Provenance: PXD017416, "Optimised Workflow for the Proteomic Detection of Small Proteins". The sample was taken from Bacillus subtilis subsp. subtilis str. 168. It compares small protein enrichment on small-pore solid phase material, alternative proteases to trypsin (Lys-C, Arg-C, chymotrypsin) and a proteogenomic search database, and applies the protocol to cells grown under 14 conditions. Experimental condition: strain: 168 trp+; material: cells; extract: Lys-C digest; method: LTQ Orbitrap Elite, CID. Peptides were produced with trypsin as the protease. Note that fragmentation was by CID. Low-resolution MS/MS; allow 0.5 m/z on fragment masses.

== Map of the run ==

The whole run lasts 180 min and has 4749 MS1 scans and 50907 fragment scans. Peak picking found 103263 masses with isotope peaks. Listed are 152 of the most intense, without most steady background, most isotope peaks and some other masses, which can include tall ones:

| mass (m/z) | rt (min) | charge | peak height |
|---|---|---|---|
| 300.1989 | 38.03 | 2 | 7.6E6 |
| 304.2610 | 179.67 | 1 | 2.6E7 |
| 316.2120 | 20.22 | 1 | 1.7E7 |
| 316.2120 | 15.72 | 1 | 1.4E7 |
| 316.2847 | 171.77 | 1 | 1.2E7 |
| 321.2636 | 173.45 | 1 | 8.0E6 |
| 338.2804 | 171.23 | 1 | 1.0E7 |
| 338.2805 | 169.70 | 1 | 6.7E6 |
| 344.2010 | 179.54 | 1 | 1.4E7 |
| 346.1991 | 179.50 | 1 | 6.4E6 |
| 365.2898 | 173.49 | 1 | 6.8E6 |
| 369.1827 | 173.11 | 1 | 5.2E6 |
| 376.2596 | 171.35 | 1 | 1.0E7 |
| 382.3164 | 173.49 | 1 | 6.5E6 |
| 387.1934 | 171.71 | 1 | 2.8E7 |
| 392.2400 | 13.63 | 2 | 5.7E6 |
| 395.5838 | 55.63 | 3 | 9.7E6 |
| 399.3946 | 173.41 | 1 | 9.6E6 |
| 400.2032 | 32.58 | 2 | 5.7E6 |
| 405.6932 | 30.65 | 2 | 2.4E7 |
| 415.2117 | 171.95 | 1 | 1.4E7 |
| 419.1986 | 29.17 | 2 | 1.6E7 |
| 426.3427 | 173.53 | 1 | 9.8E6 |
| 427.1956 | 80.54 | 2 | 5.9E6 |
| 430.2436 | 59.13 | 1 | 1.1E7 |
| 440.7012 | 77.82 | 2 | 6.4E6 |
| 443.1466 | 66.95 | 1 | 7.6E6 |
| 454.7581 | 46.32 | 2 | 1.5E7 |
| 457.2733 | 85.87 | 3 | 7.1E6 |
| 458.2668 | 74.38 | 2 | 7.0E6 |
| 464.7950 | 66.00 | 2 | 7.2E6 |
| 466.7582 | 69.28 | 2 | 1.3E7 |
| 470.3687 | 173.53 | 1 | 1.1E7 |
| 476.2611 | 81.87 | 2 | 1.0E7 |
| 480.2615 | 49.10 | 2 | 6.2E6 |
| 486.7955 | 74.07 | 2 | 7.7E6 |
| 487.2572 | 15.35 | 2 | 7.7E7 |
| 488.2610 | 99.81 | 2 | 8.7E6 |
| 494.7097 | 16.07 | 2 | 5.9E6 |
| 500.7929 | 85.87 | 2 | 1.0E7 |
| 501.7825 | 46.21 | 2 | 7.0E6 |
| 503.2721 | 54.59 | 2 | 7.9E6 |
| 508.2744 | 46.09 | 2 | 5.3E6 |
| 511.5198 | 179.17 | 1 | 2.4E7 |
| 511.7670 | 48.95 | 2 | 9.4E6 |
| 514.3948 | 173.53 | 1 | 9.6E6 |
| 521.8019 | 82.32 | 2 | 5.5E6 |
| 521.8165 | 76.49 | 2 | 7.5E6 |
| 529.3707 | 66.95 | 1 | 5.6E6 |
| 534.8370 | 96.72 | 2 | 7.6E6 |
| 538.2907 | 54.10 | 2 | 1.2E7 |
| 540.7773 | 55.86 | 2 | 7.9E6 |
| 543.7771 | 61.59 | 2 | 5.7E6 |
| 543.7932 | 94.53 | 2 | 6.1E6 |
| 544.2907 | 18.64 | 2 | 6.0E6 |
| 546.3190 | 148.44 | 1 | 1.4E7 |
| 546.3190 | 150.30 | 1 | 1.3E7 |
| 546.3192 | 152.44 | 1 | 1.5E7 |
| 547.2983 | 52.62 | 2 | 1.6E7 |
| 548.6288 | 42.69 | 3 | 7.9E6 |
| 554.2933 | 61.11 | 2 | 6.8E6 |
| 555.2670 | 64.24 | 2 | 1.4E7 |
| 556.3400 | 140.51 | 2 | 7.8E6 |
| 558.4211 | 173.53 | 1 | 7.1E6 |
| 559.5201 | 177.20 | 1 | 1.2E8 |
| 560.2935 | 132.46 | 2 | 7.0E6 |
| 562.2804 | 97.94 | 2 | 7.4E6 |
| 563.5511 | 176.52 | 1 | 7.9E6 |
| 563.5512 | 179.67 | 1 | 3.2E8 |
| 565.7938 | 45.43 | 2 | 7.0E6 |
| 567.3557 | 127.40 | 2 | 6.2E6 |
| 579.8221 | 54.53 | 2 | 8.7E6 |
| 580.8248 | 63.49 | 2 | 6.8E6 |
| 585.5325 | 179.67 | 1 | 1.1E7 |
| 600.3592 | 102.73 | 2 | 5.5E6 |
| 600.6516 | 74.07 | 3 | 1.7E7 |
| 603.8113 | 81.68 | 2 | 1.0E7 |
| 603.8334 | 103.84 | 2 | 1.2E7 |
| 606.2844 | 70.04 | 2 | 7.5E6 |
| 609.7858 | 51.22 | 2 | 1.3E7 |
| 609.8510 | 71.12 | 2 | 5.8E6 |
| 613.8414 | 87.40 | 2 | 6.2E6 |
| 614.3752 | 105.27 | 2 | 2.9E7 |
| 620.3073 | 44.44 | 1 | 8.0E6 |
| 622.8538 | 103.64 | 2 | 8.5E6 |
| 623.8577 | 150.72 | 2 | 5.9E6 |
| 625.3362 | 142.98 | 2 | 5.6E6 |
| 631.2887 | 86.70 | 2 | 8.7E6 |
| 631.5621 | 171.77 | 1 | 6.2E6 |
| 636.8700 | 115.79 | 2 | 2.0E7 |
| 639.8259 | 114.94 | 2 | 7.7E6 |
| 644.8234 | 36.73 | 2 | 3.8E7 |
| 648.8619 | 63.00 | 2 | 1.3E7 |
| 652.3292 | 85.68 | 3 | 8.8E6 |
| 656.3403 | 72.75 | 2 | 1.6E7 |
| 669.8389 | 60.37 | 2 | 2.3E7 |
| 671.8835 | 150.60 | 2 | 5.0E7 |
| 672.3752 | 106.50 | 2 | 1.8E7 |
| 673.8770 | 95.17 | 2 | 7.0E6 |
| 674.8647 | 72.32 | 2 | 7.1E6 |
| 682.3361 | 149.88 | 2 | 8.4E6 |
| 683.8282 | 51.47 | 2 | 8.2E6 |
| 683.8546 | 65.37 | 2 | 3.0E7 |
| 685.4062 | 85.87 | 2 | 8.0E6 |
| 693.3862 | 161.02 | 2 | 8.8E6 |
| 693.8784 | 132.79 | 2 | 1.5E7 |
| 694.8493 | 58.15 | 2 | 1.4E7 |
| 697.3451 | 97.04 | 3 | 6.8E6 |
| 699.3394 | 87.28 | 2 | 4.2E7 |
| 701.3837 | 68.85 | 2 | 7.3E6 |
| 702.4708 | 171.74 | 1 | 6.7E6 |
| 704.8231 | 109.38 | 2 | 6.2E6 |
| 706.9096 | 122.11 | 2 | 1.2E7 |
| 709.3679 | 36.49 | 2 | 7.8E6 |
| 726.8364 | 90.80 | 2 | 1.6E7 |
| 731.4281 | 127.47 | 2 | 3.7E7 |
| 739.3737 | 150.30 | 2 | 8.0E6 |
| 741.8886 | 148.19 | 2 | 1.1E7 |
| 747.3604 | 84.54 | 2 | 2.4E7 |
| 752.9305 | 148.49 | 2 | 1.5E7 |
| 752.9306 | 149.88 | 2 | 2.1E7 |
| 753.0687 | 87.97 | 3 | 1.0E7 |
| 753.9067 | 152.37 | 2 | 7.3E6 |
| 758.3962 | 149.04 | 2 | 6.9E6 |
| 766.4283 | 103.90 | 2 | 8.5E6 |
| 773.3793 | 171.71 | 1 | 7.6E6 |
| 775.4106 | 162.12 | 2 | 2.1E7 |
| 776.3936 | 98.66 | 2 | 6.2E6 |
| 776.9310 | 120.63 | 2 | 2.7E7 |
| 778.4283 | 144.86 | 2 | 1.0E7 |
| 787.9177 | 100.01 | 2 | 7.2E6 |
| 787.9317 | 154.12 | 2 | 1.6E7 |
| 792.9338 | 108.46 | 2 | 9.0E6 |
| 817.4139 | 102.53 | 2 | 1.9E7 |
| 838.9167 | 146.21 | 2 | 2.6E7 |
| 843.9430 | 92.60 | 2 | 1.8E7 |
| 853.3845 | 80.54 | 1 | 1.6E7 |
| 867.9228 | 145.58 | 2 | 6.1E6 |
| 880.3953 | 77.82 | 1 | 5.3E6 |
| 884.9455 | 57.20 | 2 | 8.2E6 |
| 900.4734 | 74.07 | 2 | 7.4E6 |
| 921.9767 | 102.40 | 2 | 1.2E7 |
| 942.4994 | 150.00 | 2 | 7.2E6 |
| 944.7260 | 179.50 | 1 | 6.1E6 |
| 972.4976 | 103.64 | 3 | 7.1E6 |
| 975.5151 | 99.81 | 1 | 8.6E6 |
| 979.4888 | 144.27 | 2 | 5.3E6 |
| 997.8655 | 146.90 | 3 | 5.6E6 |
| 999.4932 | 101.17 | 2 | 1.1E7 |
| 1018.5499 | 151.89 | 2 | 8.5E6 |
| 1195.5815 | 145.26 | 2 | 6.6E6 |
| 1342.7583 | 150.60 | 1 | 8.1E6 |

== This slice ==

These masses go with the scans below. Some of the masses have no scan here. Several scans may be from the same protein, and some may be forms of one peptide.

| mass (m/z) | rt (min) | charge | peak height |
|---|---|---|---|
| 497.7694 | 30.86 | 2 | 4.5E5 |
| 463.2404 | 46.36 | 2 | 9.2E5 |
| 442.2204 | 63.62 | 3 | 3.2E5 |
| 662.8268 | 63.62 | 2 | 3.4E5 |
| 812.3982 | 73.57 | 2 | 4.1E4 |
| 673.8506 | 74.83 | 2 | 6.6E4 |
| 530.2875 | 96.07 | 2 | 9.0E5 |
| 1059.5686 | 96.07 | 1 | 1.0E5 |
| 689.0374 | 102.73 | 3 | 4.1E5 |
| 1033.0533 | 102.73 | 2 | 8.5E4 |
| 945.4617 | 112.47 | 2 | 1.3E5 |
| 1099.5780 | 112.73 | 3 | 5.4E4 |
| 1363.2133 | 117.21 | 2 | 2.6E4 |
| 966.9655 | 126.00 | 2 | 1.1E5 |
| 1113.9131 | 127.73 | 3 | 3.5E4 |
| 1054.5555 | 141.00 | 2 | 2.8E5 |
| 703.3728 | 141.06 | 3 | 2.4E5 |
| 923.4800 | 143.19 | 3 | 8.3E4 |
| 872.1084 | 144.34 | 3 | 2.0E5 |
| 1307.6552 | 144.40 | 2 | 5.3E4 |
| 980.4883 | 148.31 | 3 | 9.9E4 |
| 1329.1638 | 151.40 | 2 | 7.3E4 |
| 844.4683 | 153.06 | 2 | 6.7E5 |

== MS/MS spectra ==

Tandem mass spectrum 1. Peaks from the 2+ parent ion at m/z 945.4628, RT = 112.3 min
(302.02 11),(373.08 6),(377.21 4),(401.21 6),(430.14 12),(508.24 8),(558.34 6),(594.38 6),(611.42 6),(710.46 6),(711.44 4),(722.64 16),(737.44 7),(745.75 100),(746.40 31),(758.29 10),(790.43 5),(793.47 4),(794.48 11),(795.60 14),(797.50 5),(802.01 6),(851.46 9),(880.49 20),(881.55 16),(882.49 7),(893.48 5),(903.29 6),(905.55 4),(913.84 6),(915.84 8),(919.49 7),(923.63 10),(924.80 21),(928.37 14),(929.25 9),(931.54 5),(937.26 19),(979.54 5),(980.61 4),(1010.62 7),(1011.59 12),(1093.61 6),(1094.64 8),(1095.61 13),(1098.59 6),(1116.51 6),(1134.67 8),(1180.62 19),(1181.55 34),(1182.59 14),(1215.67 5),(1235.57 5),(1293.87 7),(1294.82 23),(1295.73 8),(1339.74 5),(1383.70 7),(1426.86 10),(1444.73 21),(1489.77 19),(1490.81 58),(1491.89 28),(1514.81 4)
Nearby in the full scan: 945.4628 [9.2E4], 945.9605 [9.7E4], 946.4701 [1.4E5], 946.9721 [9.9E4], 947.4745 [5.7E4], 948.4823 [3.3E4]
Annotation:
302.02 → b3+
377.21 → y3+
401.21 → b4+
508.24 → y4+
710.46 → b7+
745.75 → y14++
793.47 → y7+
797.50 → b8+
880.49 → y8+
893.48 → b9-H2O+
979.54 → y9+
1010.62 → b10+
1093.61 → y10+
1180.62 → y11+
1489.77 → y14+
Top candidate: DADVPVISNVSADVMTEK
Chance of being right: 99%
Close rivals: nothing close

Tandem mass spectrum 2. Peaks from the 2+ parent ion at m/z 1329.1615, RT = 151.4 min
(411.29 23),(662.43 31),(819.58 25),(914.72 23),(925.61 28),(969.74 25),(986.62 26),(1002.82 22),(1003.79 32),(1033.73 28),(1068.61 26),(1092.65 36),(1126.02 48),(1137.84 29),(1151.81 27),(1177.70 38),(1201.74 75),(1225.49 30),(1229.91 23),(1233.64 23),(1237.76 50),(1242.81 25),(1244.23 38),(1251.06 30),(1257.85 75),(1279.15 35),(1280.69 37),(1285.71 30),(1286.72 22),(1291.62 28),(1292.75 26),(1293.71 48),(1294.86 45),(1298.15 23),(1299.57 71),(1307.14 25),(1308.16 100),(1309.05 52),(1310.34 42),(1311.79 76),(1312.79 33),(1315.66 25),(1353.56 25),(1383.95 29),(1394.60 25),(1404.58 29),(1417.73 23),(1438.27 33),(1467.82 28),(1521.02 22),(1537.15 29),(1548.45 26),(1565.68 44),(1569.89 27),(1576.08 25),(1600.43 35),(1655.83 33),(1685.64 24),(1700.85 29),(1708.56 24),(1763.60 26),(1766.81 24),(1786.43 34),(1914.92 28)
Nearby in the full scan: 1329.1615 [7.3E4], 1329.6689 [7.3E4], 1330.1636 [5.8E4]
Annotation:
819.58 → y7+
1700.85 → y15+
Top candidate: [Carbamyl]-TIAVSDPETIELAIQTLKEENDNA
Chance of being right: 40%
Close rivals: QIMNDEPSSKIVIFTEYERMAR (5%); other (55%)
The fragments do not clearly separate these candidates.

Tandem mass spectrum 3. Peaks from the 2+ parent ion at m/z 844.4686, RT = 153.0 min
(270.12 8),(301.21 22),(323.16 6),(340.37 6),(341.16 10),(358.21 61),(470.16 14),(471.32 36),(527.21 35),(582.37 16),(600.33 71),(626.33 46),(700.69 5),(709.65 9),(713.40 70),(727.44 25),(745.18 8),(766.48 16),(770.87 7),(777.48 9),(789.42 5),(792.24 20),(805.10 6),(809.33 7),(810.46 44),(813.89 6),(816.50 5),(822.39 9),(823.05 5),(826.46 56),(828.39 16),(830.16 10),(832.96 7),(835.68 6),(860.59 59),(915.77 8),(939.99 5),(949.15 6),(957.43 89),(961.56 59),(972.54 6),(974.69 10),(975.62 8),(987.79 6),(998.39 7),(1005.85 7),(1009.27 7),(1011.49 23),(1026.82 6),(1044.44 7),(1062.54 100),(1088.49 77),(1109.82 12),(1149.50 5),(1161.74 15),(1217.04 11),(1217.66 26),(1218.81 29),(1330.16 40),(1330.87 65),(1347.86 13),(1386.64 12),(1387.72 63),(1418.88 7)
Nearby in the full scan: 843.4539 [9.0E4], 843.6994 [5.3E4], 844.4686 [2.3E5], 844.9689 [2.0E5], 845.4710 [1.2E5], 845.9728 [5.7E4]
Annotation:
270.12 → b2+
301.21 → y3+
323.16 → b3-H2O+
341.16 → b3+ or y4-NH3+
358.21 → y4+
470.16 → b4+
471.32 → y5+
527.21 → b5+
582.37 → y6-H2O+
600.33 → y6+
626.33 → b6+
713.40 → y7+
727.44 → b7+
766.48 → y15++
810.46 → b8-H2O+
828.39 → b8+
835.68 → parent-H2O++
860.59 → y8+
957.43 → b9-H2O+
961.56 → y9+
1062.54 → y10+
1088.49 → b10+
1161.74 → y11+
1217.66 → b11+
1218.81 → y12+
1347.86 → y13+
1387.72 → b13+
1418.88 → y14+
Top candidate: [Carbamyl]-LIAEGVTTFIEIGPGK
Chance of being right: 90%
Close rivals: nothing close

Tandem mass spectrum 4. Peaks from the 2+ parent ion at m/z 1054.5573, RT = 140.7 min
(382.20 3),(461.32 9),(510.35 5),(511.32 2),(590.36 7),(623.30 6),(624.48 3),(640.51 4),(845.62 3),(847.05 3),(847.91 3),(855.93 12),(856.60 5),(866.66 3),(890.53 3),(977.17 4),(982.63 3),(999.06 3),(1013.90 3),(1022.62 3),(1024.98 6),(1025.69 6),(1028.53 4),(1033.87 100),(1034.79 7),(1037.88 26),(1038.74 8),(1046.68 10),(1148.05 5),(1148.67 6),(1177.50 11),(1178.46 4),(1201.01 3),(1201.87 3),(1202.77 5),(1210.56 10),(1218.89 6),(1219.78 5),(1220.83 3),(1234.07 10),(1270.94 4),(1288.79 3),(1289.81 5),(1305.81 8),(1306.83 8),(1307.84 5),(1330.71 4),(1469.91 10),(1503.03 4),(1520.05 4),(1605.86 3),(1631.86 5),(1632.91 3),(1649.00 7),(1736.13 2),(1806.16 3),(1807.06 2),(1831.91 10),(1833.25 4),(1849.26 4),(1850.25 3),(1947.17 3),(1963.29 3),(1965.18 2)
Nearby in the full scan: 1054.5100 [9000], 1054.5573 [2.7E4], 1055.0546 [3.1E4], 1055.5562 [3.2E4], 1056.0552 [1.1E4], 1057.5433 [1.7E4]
Annotation:
461.32 → y4+
510.35 → b4-NH3+
511.32 → b4-NH3+ isotope
590.36 → y5+
623.30 → b5-NH3+
624.48 → b5-NH3+ isotope
640.51 → b5+
855.93 → y14++
866.66 → y7+
890.53 → b7+
1022.62 → y8+
1218.89 → y10+
1219.78 → y10+ isotope
1288.79 → y11-NH3+
1305.81 → y11+
1306.83 → y11+ isotope
Top candidate: [Carbamyl]-LIEQLYSPVRFEESINK
Chance of being right: 35%
Close rivals: other (65%)

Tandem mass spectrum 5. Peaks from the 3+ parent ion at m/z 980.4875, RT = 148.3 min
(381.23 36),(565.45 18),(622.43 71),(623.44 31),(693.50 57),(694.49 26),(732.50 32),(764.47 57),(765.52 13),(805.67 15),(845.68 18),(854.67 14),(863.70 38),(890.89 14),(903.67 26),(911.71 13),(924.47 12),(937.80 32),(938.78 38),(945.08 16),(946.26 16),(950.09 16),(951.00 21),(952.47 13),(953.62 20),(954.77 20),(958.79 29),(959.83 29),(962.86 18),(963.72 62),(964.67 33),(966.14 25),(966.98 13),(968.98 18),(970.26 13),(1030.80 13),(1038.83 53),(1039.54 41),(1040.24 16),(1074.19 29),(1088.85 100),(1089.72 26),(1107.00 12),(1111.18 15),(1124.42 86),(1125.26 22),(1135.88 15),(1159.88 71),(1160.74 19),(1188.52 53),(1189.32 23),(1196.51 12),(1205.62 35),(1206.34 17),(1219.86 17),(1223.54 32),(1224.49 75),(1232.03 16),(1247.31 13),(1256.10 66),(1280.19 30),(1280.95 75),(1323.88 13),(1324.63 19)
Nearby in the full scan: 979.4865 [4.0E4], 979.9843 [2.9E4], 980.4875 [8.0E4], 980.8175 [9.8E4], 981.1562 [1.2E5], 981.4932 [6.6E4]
Annotation:
381.23 → y3+
565.45 → y5+
622.43 → y6+
623.44 → y6+ isotope
693.50 → y7+
694.49 → y7+ isotope
764.47 → y8+
765.52 → y8+ isotope
863.70 → y9+
903.67 → b17++
966.14 → y20-H2O++
1038.83 → b20++
1088.85 → b21++
1124.42 → b22++
1159.88 → b23++
1188.52 → b24++
1223.54 → b25++
1256.10 → y25++
1280.19 → b26++
1323.88 → b27++
Top candidate: [Carbamyl]-ESGITPDFTAGHSLGEYSALVAAGALSFK
Chance of being right: 25%
Close rivals: other (75%)

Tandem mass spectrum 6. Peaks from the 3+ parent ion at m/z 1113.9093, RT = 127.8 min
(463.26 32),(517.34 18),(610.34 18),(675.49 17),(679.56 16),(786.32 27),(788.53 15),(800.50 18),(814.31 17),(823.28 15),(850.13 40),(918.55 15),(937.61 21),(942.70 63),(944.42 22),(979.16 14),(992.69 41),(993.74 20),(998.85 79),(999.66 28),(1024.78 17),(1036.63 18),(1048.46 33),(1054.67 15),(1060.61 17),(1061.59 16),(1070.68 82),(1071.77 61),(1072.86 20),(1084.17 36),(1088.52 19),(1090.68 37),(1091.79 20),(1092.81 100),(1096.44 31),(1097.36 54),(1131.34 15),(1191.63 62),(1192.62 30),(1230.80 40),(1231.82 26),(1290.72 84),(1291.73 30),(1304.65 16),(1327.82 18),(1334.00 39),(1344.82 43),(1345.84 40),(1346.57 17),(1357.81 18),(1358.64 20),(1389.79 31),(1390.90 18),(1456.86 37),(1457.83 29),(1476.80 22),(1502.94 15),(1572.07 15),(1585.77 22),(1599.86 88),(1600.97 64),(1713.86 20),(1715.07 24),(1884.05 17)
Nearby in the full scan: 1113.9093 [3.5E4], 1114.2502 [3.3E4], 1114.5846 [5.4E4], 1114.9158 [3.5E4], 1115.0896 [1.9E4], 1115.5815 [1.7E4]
Annotation:
463.26 → y5+
675.49 → y7+
679.56 → b12++
788.53 → y8+
942.70 → y18++
998.85 → b18++
1048.46 → y20++
1070.68 → y11+
1071.77 → y11+ isotope
1230.80 → y12+
1231.82 → y12+ isotope
1327.82 → y13-NH3+
1344.82 → y13+
1345.84 → y13+ isotope
1357.81 → b12+
1456.86 → b13+
1457.83 → y14+
1572.07 → y15+
1884.05 → y18+
Top candidate: [Carbamyl]-QVTDKVTEEGNLVQLANLNC[Carbamidomethyl]PGQIVISGTAK
Chance of being right: 15%
Close rivals: QVTDK[Carbamyl]VTEEGNLVQLANLNC[Carbamidomethyl]PGQIVISGTAK (10%); other (75%)
The site of the modification is ambiguous.

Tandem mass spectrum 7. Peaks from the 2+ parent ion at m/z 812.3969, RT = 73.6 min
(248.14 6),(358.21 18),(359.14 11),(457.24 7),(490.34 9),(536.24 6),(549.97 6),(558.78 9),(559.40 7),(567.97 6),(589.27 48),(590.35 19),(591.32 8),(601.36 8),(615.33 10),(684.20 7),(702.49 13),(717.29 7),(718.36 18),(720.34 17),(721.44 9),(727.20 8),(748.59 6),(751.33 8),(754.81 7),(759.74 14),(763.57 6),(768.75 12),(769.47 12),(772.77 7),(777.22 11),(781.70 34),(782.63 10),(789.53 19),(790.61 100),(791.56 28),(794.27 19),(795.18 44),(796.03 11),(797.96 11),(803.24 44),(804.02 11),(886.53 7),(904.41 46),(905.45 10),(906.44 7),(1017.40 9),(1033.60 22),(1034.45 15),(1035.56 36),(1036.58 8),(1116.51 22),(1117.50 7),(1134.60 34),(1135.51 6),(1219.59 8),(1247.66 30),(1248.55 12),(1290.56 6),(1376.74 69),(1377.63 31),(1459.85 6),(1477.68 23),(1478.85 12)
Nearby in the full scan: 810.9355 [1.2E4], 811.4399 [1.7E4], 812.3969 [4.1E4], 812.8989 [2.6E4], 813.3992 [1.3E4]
Annotation:
248.14 → y2+
457.24 → b3-NH3+
490.34 → y4+
567.97 → b9++
589.27 → b4+
590.35 → b4+ isotope
702.49 → y6-H2O+
718.36 → b5+
720.34 → y6+
721.44 → y6+ isotope
789.53 → b6+
803.24 → parent-H2O++
886.53 → b7-H2O+
904.41 → b7+
905.45 → b7+ isotope
1033.60 → b8+
1034.45 → b8+ isotope
1035.56 → y9+
1036.58 → y9+ isotope
1116.51 → b9-H2O+
1134.60 → b9+
1135.51 → b9+ isotope
1247.66 → b10+
1248.55 → b10+ isotope
1376.74 → b11+
1377.63 → b11+ isotope
1459.85 → b12-H2O+
1477.68 → b12+
1478.85 → b12+ isotope
Top candidate: [Carbamidomethyl]-RLFDEADETLETK
Chance of being right: 65%
Close rivals: other (35%)

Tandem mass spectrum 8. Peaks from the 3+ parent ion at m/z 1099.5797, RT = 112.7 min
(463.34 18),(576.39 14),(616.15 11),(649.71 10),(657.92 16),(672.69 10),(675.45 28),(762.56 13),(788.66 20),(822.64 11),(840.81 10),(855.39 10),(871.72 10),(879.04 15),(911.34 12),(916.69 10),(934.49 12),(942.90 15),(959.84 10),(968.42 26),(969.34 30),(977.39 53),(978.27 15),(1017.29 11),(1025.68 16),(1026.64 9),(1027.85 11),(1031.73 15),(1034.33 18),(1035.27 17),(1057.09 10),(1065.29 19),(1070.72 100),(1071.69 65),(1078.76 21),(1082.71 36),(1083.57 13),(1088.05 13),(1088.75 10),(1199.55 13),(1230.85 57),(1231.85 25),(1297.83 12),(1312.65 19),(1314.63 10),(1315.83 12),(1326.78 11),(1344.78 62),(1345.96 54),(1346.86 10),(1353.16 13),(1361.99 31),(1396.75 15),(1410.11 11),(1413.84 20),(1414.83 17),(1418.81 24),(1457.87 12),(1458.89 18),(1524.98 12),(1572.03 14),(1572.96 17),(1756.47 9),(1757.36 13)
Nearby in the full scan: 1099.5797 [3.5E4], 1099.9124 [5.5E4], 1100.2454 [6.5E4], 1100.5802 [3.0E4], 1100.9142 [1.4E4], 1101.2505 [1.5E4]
Annotation:
463.34 → y5+
576.39 → y6+
616.15 → y12++
657.92 → b12++
675.45 → y7+
788.66 → y8+
916.69 → y9+
942.90 → y18++
977.39 → b18++
1034.33 → b19++
1057.09 → y30+++
1070.72 → y11+
1071.69 → y11+ isotope
1230.85 → y12+
1231.85 → y12+ isotope
1314.63 → b12+
1326.78 → y13-H2O+
1344.78 → y13+
1345.96 → y13+ isotope
1396.75 → b13-NH3+
1413.84 → b13+
1414.83 → b13+ isotope
1457.87 → y14+
1572.03 → y15+
1572.96 → y15+ isotope
Top candidate: QVTDKVTEEGNLVQLANLNC[Carbamidomethyl]PGQIVISGTAK
Chance of being right: 90%
Close rivals: nothing close

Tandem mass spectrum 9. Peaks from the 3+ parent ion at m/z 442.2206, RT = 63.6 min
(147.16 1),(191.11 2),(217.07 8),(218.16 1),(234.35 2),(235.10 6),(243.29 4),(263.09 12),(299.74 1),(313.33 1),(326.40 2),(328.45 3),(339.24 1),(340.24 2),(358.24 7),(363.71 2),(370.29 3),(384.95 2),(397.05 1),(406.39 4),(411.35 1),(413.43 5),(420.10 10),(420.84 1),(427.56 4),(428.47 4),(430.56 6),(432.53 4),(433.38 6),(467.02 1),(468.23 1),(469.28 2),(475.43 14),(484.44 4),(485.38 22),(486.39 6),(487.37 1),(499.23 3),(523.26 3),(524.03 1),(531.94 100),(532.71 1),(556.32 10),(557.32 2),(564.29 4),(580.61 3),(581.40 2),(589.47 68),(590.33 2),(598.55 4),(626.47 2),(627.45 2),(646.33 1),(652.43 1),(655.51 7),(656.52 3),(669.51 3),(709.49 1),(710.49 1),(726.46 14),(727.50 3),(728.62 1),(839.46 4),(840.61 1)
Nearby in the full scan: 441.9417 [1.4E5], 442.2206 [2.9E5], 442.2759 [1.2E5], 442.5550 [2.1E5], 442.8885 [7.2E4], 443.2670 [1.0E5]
Annotation:
235.10 → a2+
263.09 → b2+
420.10 → b6++
475.43 → y7++ or b7-H2O++
484.44 → b7++
531.94 → y8++
589.47 → y9++
839.46 → b6+
840.61 → b6+ isotope
Top candidate: FDIRFC[Carbamidomethyl]QPNK
Chance of being right: 99%
Close rivals: nothing close

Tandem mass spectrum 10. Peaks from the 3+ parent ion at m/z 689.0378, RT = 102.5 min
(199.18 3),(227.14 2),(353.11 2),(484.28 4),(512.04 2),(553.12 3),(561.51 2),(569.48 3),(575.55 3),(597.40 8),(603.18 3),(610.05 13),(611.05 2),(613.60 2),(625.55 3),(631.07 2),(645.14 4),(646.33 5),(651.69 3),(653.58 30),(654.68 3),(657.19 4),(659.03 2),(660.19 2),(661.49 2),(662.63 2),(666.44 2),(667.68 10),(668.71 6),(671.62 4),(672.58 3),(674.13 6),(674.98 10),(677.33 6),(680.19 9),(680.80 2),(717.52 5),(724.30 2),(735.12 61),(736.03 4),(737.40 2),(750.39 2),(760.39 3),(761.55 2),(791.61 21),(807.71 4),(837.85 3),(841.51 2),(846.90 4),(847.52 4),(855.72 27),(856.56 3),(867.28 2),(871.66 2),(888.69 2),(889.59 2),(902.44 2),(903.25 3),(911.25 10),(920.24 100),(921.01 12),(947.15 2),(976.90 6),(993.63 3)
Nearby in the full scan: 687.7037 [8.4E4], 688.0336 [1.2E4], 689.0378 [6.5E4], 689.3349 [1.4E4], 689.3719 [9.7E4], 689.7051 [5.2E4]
Annotation:
199.18 → a2+
227.14 → b2+
484.28 → b4+
512.04 → y8++
597.40 → b5+
610.05 → y10++
653.58 → y11++
674.13 → b11++
735.12 → y12++
760.39 → b6+
791.61 → y13++
847.52 → b7+
855.72 → y14++
903.25 → b15++
911.25 → y15-H2O++
920.24 → y15++
Top candidate: LIEQLYSPVRFEESINK
Chance of being right: 99%
Close rivals: nothing close

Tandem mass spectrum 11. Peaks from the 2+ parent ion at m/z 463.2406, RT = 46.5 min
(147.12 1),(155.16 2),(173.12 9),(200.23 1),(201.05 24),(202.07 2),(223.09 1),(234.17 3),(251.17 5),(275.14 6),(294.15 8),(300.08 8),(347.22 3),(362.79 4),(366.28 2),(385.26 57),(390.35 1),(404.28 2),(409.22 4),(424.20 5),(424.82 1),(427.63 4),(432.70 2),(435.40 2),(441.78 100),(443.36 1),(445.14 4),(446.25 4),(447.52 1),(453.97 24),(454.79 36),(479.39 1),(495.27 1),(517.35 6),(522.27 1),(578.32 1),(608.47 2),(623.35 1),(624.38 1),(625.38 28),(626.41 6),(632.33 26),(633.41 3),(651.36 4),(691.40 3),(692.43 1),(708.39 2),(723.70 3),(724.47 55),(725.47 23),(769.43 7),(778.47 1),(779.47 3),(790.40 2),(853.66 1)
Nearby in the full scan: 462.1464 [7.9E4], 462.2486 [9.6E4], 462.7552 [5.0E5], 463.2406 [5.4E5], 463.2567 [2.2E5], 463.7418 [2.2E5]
Annotation:
201.05 → y2-NH3+
275.14 → y3+
294.15 → b2+
385.26 → y7++
409.22 → b3+
453.97 → parent-H2O++
517.35 → y5+
632.33 → y6+
651.36 → b5+
708.39 → b6+
769.43 → y7+
779.47 → b7+
Top candidate: [Carbamyl]-LHDLEGAK
Chance of being right: 90%
Close rivals: nothing close

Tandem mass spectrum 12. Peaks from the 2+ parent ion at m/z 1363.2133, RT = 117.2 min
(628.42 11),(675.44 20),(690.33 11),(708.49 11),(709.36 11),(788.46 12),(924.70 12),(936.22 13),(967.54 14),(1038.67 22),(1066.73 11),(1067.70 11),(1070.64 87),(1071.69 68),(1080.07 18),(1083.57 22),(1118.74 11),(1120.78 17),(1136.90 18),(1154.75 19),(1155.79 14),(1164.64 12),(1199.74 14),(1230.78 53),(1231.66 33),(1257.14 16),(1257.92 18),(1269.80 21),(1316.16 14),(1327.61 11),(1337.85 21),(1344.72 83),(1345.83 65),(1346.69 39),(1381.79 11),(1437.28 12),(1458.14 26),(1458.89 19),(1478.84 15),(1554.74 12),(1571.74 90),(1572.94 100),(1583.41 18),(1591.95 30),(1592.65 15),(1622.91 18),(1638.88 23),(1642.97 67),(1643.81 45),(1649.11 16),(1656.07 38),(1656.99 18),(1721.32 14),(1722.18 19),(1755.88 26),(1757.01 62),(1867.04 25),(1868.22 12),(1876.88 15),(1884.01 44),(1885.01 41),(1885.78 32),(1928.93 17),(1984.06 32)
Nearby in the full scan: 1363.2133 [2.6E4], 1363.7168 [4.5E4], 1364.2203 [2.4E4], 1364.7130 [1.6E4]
Relative to scan 8, the neutral mass is about 571.31 Da lighter. The peaks in common include that scan's y7+, y8+, y11+, y12+, y13+ and y15+.
Annotation:
675.44 → y7+
788.46 → y8+
1066.73 → b10-NH3+
1070.64 → y11+
1071.69 → y11+ isotope
1083.57 → b10+
1154.75 → b11+
1155.79 → b11+ isotope
1230.78 → y12+
1231.66 → y12+ isotope
1327.61 → y13-NH3+
1344.72 → y13+
1345.83 → y13+ isotope
1381.79 → b13+
1478.84 → b14-NH3+
1554.74 → y15-NH3+
1571.74 → y15+
1572.94 → y15+ isotope
1638.88 → b15-NH3+
1642.97 → y16+
1643.81 → y16+ isotope
1656.07 → b15+
1656.99 → b15+ isotope
1755.88 → y17+
1867.04 → y18-NH3+
1868.22 → y18-NH3+ isotope
1884.01 → y18+
1885.01 → y18+ isotope
Top candidate: VTEEGNLVQLANLNC[Carbamidomethyl]PGQIVISGTAK
Chance of being right: 90%
Close rivals: nothing close

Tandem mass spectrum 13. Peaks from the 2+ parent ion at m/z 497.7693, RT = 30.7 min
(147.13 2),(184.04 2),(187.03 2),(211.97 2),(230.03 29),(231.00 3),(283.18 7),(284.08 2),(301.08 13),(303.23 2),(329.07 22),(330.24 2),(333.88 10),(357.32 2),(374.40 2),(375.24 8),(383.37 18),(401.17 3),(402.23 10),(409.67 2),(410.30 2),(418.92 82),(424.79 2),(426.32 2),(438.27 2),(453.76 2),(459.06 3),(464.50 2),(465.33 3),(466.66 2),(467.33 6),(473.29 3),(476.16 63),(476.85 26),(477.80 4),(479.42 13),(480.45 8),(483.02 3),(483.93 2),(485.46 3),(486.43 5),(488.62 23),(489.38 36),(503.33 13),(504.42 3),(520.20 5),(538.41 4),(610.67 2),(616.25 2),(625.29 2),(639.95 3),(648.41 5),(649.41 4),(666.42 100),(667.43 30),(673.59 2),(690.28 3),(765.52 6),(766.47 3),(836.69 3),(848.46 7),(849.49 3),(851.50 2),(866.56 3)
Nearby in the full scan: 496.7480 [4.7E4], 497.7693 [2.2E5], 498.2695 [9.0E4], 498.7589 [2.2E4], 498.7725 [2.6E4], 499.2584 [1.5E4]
Annotation:
147.13 → y1+
211.97 → b2-H2O+
230.03 → b2+
301.08 → a3+
303.23 → y2+
329.07 → b3+
333.88 → y5++
383.37 → y6++
402.23 → y3+
418.92 → y7++
488.62 → parent-H2O++
503.33 → y4+
504.42 → y4+ isotope
648.41 → y5-H2O+
666.42 → y5+
667.43 → y5+ isotope
765.52 → y6+
766.47 → y6+ isotope
848.46 → b7+
849.49 → b7+ isotope
Top candidate: [Carbamyl]-DAVYTVRK
Chance of being right: 85%
Close rivals: other (15%)

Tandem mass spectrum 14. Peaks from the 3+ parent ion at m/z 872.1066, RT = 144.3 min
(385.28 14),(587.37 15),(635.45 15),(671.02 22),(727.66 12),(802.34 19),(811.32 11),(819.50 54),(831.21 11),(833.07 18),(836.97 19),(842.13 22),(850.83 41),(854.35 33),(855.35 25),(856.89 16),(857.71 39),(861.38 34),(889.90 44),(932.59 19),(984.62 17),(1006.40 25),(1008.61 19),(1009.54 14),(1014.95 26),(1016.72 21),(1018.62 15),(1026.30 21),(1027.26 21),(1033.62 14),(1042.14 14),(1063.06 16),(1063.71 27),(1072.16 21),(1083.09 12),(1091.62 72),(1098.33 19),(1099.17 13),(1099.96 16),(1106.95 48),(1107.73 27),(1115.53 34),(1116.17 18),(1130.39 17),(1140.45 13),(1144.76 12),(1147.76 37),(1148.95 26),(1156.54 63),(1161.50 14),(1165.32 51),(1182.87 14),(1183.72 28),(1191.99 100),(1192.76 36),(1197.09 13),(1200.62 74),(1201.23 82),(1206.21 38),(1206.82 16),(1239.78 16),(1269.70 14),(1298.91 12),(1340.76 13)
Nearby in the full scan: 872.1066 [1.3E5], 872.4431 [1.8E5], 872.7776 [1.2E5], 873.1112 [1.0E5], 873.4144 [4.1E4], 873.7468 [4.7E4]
Annotation:
385.28 → b4+
587.37 → b6+
635.45 → b12++
671.02 → b13++
727.66 → b14++
802.34 → y7-NH3+
819.50 → y7+
833.07 → b16-H2O++
842.13 → b16++ or y15-H2O++
850.83 → y15++
932.59 → y8+
1014.95 → y18++
1027.26 → b19++
1033.62 → y9+
1072.16 → y19++
1091.62 → b20++
1115.53 → y20++
1156.54 → b11+
1161.50 → y10+
1165.32 → y21++
1200.62 → y22++
1206.21 → b22++
1269.70 → b12+
1340.76 → b13+
Top candidate: TIAVSDPETIELAIQTLKEENDNA
Chance of being right: 99%
Close rivals: nothing close

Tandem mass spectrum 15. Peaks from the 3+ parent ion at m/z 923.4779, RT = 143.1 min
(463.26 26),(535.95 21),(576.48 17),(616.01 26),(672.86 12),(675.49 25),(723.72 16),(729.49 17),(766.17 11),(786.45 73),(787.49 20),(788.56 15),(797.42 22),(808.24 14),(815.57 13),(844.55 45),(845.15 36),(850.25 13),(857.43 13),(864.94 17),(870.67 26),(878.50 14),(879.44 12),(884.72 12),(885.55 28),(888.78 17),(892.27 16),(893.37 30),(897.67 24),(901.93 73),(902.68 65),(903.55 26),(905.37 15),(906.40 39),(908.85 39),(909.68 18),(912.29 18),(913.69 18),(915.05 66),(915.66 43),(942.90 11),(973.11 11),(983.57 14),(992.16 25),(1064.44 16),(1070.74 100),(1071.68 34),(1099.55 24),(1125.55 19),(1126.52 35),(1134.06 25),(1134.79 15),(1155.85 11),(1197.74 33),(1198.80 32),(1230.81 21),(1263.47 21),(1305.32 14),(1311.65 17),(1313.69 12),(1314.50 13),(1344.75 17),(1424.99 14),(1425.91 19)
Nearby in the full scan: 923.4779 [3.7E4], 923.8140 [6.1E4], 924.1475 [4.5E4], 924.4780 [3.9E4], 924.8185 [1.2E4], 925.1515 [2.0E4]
Relative to scan 12, the neutral mass is about 43.00 Da heavier. Recurring here: scan 12's y7+, y8+, y11+, y12+ and y13+. Moved by the same mass: that scan's b10+ to 1126.52, b11+ to 1197.74.
Annotation:
463.26 → y5+
535.95 → y11++
576.48 → y6+
616.01 → y12++
672.86 → y13++
675.49 → y7+
729.49 → y14++
786.45 → b7+ or y15++
788.56 → y8+
850.25 → b15++
878.50 → y17++
885.55 → b8+
942.90 → y18++
992.16 → y19++
1070.74 → y11+
1071.68 → y11+ isotope
1126.52 → b10+
1134.06 → y22++
1197.74 → b11+
1230.81 → y12+
1263.47 → y24++
1311.65 → b12+ or b25++
1313.69 → y25++
1344.75 → y13+
Top candidate: [Carbamyl]-VTEEGNLVQLANLNC[Carbamidomethyl]PGQIVISGTAK
Chance of being right: 85%
Close rivals: other (15%)

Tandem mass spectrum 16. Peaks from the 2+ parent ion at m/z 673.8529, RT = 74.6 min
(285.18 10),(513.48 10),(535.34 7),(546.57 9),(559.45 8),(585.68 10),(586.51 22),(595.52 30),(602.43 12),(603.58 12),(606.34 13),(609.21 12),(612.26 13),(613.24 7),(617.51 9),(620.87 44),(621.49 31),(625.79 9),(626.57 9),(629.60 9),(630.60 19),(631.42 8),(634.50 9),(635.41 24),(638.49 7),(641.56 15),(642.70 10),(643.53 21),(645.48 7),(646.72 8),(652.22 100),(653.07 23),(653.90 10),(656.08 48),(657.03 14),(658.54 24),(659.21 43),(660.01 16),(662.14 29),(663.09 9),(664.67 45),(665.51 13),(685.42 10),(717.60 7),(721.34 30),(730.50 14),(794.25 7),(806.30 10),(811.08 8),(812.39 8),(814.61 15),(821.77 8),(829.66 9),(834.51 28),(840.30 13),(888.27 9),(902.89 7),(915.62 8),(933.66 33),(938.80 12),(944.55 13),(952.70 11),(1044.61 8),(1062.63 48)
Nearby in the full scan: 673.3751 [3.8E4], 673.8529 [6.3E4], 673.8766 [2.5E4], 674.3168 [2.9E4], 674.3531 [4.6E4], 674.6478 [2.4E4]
Annotation:
285.18 → b2+
513.48 → b4+
535.34 → y4+
606.34 → y5+
617.51 → y10++
626.57 → b5+
664.67 → parent-H2O++
721.34 → y6+
812.39 → b7+
834.51 → y7+
933.66 → y8+
1044.61 → y9-H2O+
1062.63 → y9+
Top candidate: LK[Carbamyl]EVLDAC[Carbamidomethyl]DIK
Chance of being right: 70%
Close rivals: [Carbamyl]-LKEVLDAC[Carbamidomethyl]DIK (20%)
The site of the modification is ambiguous.

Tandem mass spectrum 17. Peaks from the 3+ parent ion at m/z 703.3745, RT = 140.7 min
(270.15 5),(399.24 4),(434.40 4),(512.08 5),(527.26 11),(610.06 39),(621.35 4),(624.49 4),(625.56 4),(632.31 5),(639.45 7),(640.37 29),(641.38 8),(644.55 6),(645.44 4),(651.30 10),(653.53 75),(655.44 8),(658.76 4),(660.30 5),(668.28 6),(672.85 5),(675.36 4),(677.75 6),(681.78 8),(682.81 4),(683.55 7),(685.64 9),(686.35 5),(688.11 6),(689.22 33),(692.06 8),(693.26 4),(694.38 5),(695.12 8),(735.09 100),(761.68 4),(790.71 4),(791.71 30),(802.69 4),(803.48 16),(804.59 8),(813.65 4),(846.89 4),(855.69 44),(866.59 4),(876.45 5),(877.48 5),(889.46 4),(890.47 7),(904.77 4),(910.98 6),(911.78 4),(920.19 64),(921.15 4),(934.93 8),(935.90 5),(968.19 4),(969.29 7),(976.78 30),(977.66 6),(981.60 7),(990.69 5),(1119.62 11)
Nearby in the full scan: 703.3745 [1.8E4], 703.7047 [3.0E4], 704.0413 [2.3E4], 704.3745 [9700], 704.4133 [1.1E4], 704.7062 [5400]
Relative to scan 10, this peptide measures about 43.01 Da heavier. Shared peaks include that scan's y10++, y11++, y12++, y13++, y14++ and y15++. Moved by the same mass: scan 10's b2+ to 270.15, b4+ to 527.26, b5+ to 640.37, b6+ to 803.48, b7+ to 890.47.
Annotation:
270.15 → b2+
399.24 → b3+
527.26 → b4+
610.06 → y10++
640.37 → b5+
641.38 → b5+ isotope
651.30 → y16+++
653.53 → y11++
695.12 → b11++
735.09 → y12++
791.71 → y13++
803.48 → b6+
804.59 → b6+ isotope
855.69 → y14++
890.47 → b7+
920.19 → y15++
976.78 → y16++
981.60 → b16++
Top candidate: [Carbamyl]-LIEQLYSPVRFEESINK
Chance of being right: 90%
Close rivals: nothing close

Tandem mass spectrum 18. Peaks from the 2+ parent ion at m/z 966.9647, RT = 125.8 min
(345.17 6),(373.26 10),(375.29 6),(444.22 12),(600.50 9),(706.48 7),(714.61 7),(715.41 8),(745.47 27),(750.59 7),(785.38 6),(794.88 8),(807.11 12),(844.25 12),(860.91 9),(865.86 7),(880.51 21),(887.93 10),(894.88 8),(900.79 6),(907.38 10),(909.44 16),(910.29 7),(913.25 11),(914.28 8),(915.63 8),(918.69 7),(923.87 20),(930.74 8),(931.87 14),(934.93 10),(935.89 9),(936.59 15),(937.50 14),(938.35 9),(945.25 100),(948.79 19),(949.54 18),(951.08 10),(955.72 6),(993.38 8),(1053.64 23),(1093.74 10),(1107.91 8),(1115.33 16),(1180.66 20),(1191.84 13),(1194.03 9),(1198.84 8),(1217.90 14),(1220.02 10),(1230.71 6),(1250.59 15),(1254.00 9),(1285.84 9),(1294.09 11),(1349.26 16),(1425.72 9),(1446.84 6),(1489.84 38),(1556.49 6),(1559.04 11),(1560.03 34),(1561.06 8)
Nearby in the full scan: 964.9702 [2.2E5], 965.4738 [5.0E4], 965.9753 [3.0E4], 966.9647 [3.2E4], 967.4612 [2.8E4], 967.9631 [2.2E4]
Relative to scan 1, the neutral mass is about 43.00 Da heavier. Recurring here: scan 1's y8+, y10+, y11+, y14+ and y14++. Moved by the same mass: scan 1's b3+ to 345.17, b4+ to 444.22, b10+ to 1053.64.
Annotation:
345.17 → b3+
444.22 → b4+
745.47 → y14++
794.88 → y15++
880.51 → y8+
936.59 → b9-H2O+
1053.64 → b10+
1093.74 → y10+
1180.66 → y11+
1425.72 → b14+
1489.84 → y14+
Top candidate: [Carbamyl]-DADVPVISNVSADVMTEK
Chance of being right: 85%
Close rivals: other (15%)

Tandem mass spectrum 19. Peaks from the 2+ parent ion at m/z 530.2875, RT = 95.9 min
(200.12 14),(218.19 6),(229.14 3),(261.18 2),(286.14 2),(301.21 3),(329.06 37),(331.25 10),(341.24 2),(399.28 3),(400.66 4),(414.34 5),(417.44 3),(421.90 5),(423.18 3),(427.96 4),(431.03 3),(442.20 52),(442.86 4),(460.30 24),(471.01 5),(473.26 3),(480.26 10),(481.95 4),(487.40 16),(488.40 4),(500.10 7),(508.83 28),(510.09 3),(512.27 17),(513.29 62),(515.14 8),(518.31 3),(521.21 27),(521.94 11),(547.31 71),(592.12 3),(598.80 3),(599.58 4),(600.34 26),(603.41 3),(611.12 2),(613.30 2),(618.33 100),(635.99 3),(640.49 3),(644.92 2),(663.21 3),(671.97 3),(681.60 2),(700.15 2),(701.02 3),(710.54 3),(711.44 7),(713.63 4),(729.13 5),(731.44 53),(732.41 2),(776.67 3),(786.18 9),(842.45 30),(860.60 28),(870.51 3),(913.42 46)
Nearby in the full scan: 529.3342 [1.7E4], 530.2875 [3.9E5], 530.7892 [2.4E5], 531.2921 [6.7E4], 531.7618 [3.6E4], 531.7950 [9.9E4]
Annotation:
200.12 → b2+
218.19 → y2+
301.21 → a3+
329.06 → b3+
331.25 → y3+
414.34 → a4+
442.20 → b4+
460.30 → y4+
480.26 → y9++
513.29 → b5+
521.21 → parent-H2O++
547.31 → y5+
600.34 → b6+
618.33 → y6+
711.44 → b7-H2O+
731.44 → y7+
732.41 → y7+ isotope
842.45 → b8+
860.60 → y8+
913.42 → b9+
Top candidate: [Carbamyl]-GVELASELAK
Chance of being right: 90%
Close rivals: nothing close

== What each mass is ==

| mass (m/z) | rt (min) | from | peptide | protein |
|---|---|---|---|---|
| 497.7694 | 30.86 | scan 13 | [Carbamyl]-DAVYTVRK | fabD |
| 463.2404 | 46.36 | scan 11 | [Carbamyl]-LHDLEGAK | luxS |
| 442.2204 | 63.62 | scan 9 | FDIRFC[Carbamidomethyl]QPNK | luxS |
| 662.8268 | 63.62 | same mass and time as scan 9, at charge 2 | FDIRFC[Carbamidomethyl]QPNK | luxS |
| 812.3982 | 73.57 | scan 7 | [Carbamidomethyl]-RLFDEADETLETK (uncertain) | fabD, if the peptide is right |
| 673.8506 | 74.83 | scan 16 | LK[Carbamyl]EVLDAC[Carbamidomethyl]DIK (site uncertain) | fabD |
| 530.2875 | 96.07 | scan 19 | [Carbamyl]-GVELASELAK | fabD |
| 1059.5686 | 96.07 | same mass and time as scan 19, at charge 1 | [Carbamyl]-GVELASELAK | fabD |
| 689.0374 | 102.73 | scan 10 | LIEQLYSPVRFEESINK | fabD |
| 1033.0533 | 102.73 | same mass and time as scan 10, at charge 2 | LIEQLYSPVRFEESINK | fabD |
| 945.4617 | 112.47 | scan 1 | DADVPVISNVSADVMTEK | fabD |
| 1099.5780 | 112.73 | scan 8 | QVTDKVTEEGNLVQLANLNC[Carbamidomethyl]PGQIVISGTAK | fabD |
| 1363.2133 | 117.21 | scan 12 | VTEEGNLVQLANLNC[Carbamidomethyl]PGQIVISGTAK | fabD |
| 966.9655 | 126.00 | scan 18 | [Carbamyl]-DADVPVISNVSADVMTEK | fabD |
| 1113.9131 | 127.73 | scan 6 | [Carbamyl]-QVTDKVTEEGNLVQLANLNC[Carbamidomethyl]PGQIVISGTAK (only a guess) | fabD, if the peptide is right |
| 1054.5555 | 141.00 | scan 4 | [Carbamyl]-LIEQLYSPVRFEESINK (only a guess) | fabD, if the peptide is right |
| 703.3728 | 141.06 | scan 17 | [Carbamyl]-LIEQLYSPVRFEESINK | fabD |
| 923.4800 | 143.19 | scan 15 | [Carbamyl]-VTEEGNLVQLANLNC[Carbamidomethyl]PGQIVISGTAK | fabD |
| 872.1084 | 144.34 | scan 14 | TIAVSDPETIELAIQTLKEENDNA | fabD |
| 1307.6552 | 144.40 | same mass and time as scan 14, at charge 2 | TIAVSDPETIELAIQTLKEENDNA | fabD |
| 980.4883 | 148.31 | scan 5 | [Carbamyl]-ESGITPDFTAGHSLGEYSALVAAGALSFK (only a guess) | fabD, if the peptide is right |
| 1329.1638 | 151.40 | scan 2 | [Carbamyl]-TIAVSDPETIELAIQTLKEENDNA (only a guess) | fabD, if the peptide is right |
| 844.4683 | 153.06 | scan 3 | [Carbamyl]-LIAEGVTTFIEIGPGK | fabD |

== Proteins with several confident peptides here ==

- Scans 1, 3, 8, 10, 12, 13, 14, 15, 16, 17, 18 and 19: 9 peptides of Malonyl CoA-acyl carrier protein transacylase (fabD, P71019). These scans cover residues 108-115, 144-184, 212-240, 247-279 and 294-317 of its 317 residues. Scans 2, 4, 5, 6 and 7 may belong here too.
- Scans 9 and 11: 2 peptides of S-ribosylhomocysteine lyase (luxS, O34667). These scans cover residues 36-45 and 131-138 of its 157 residues.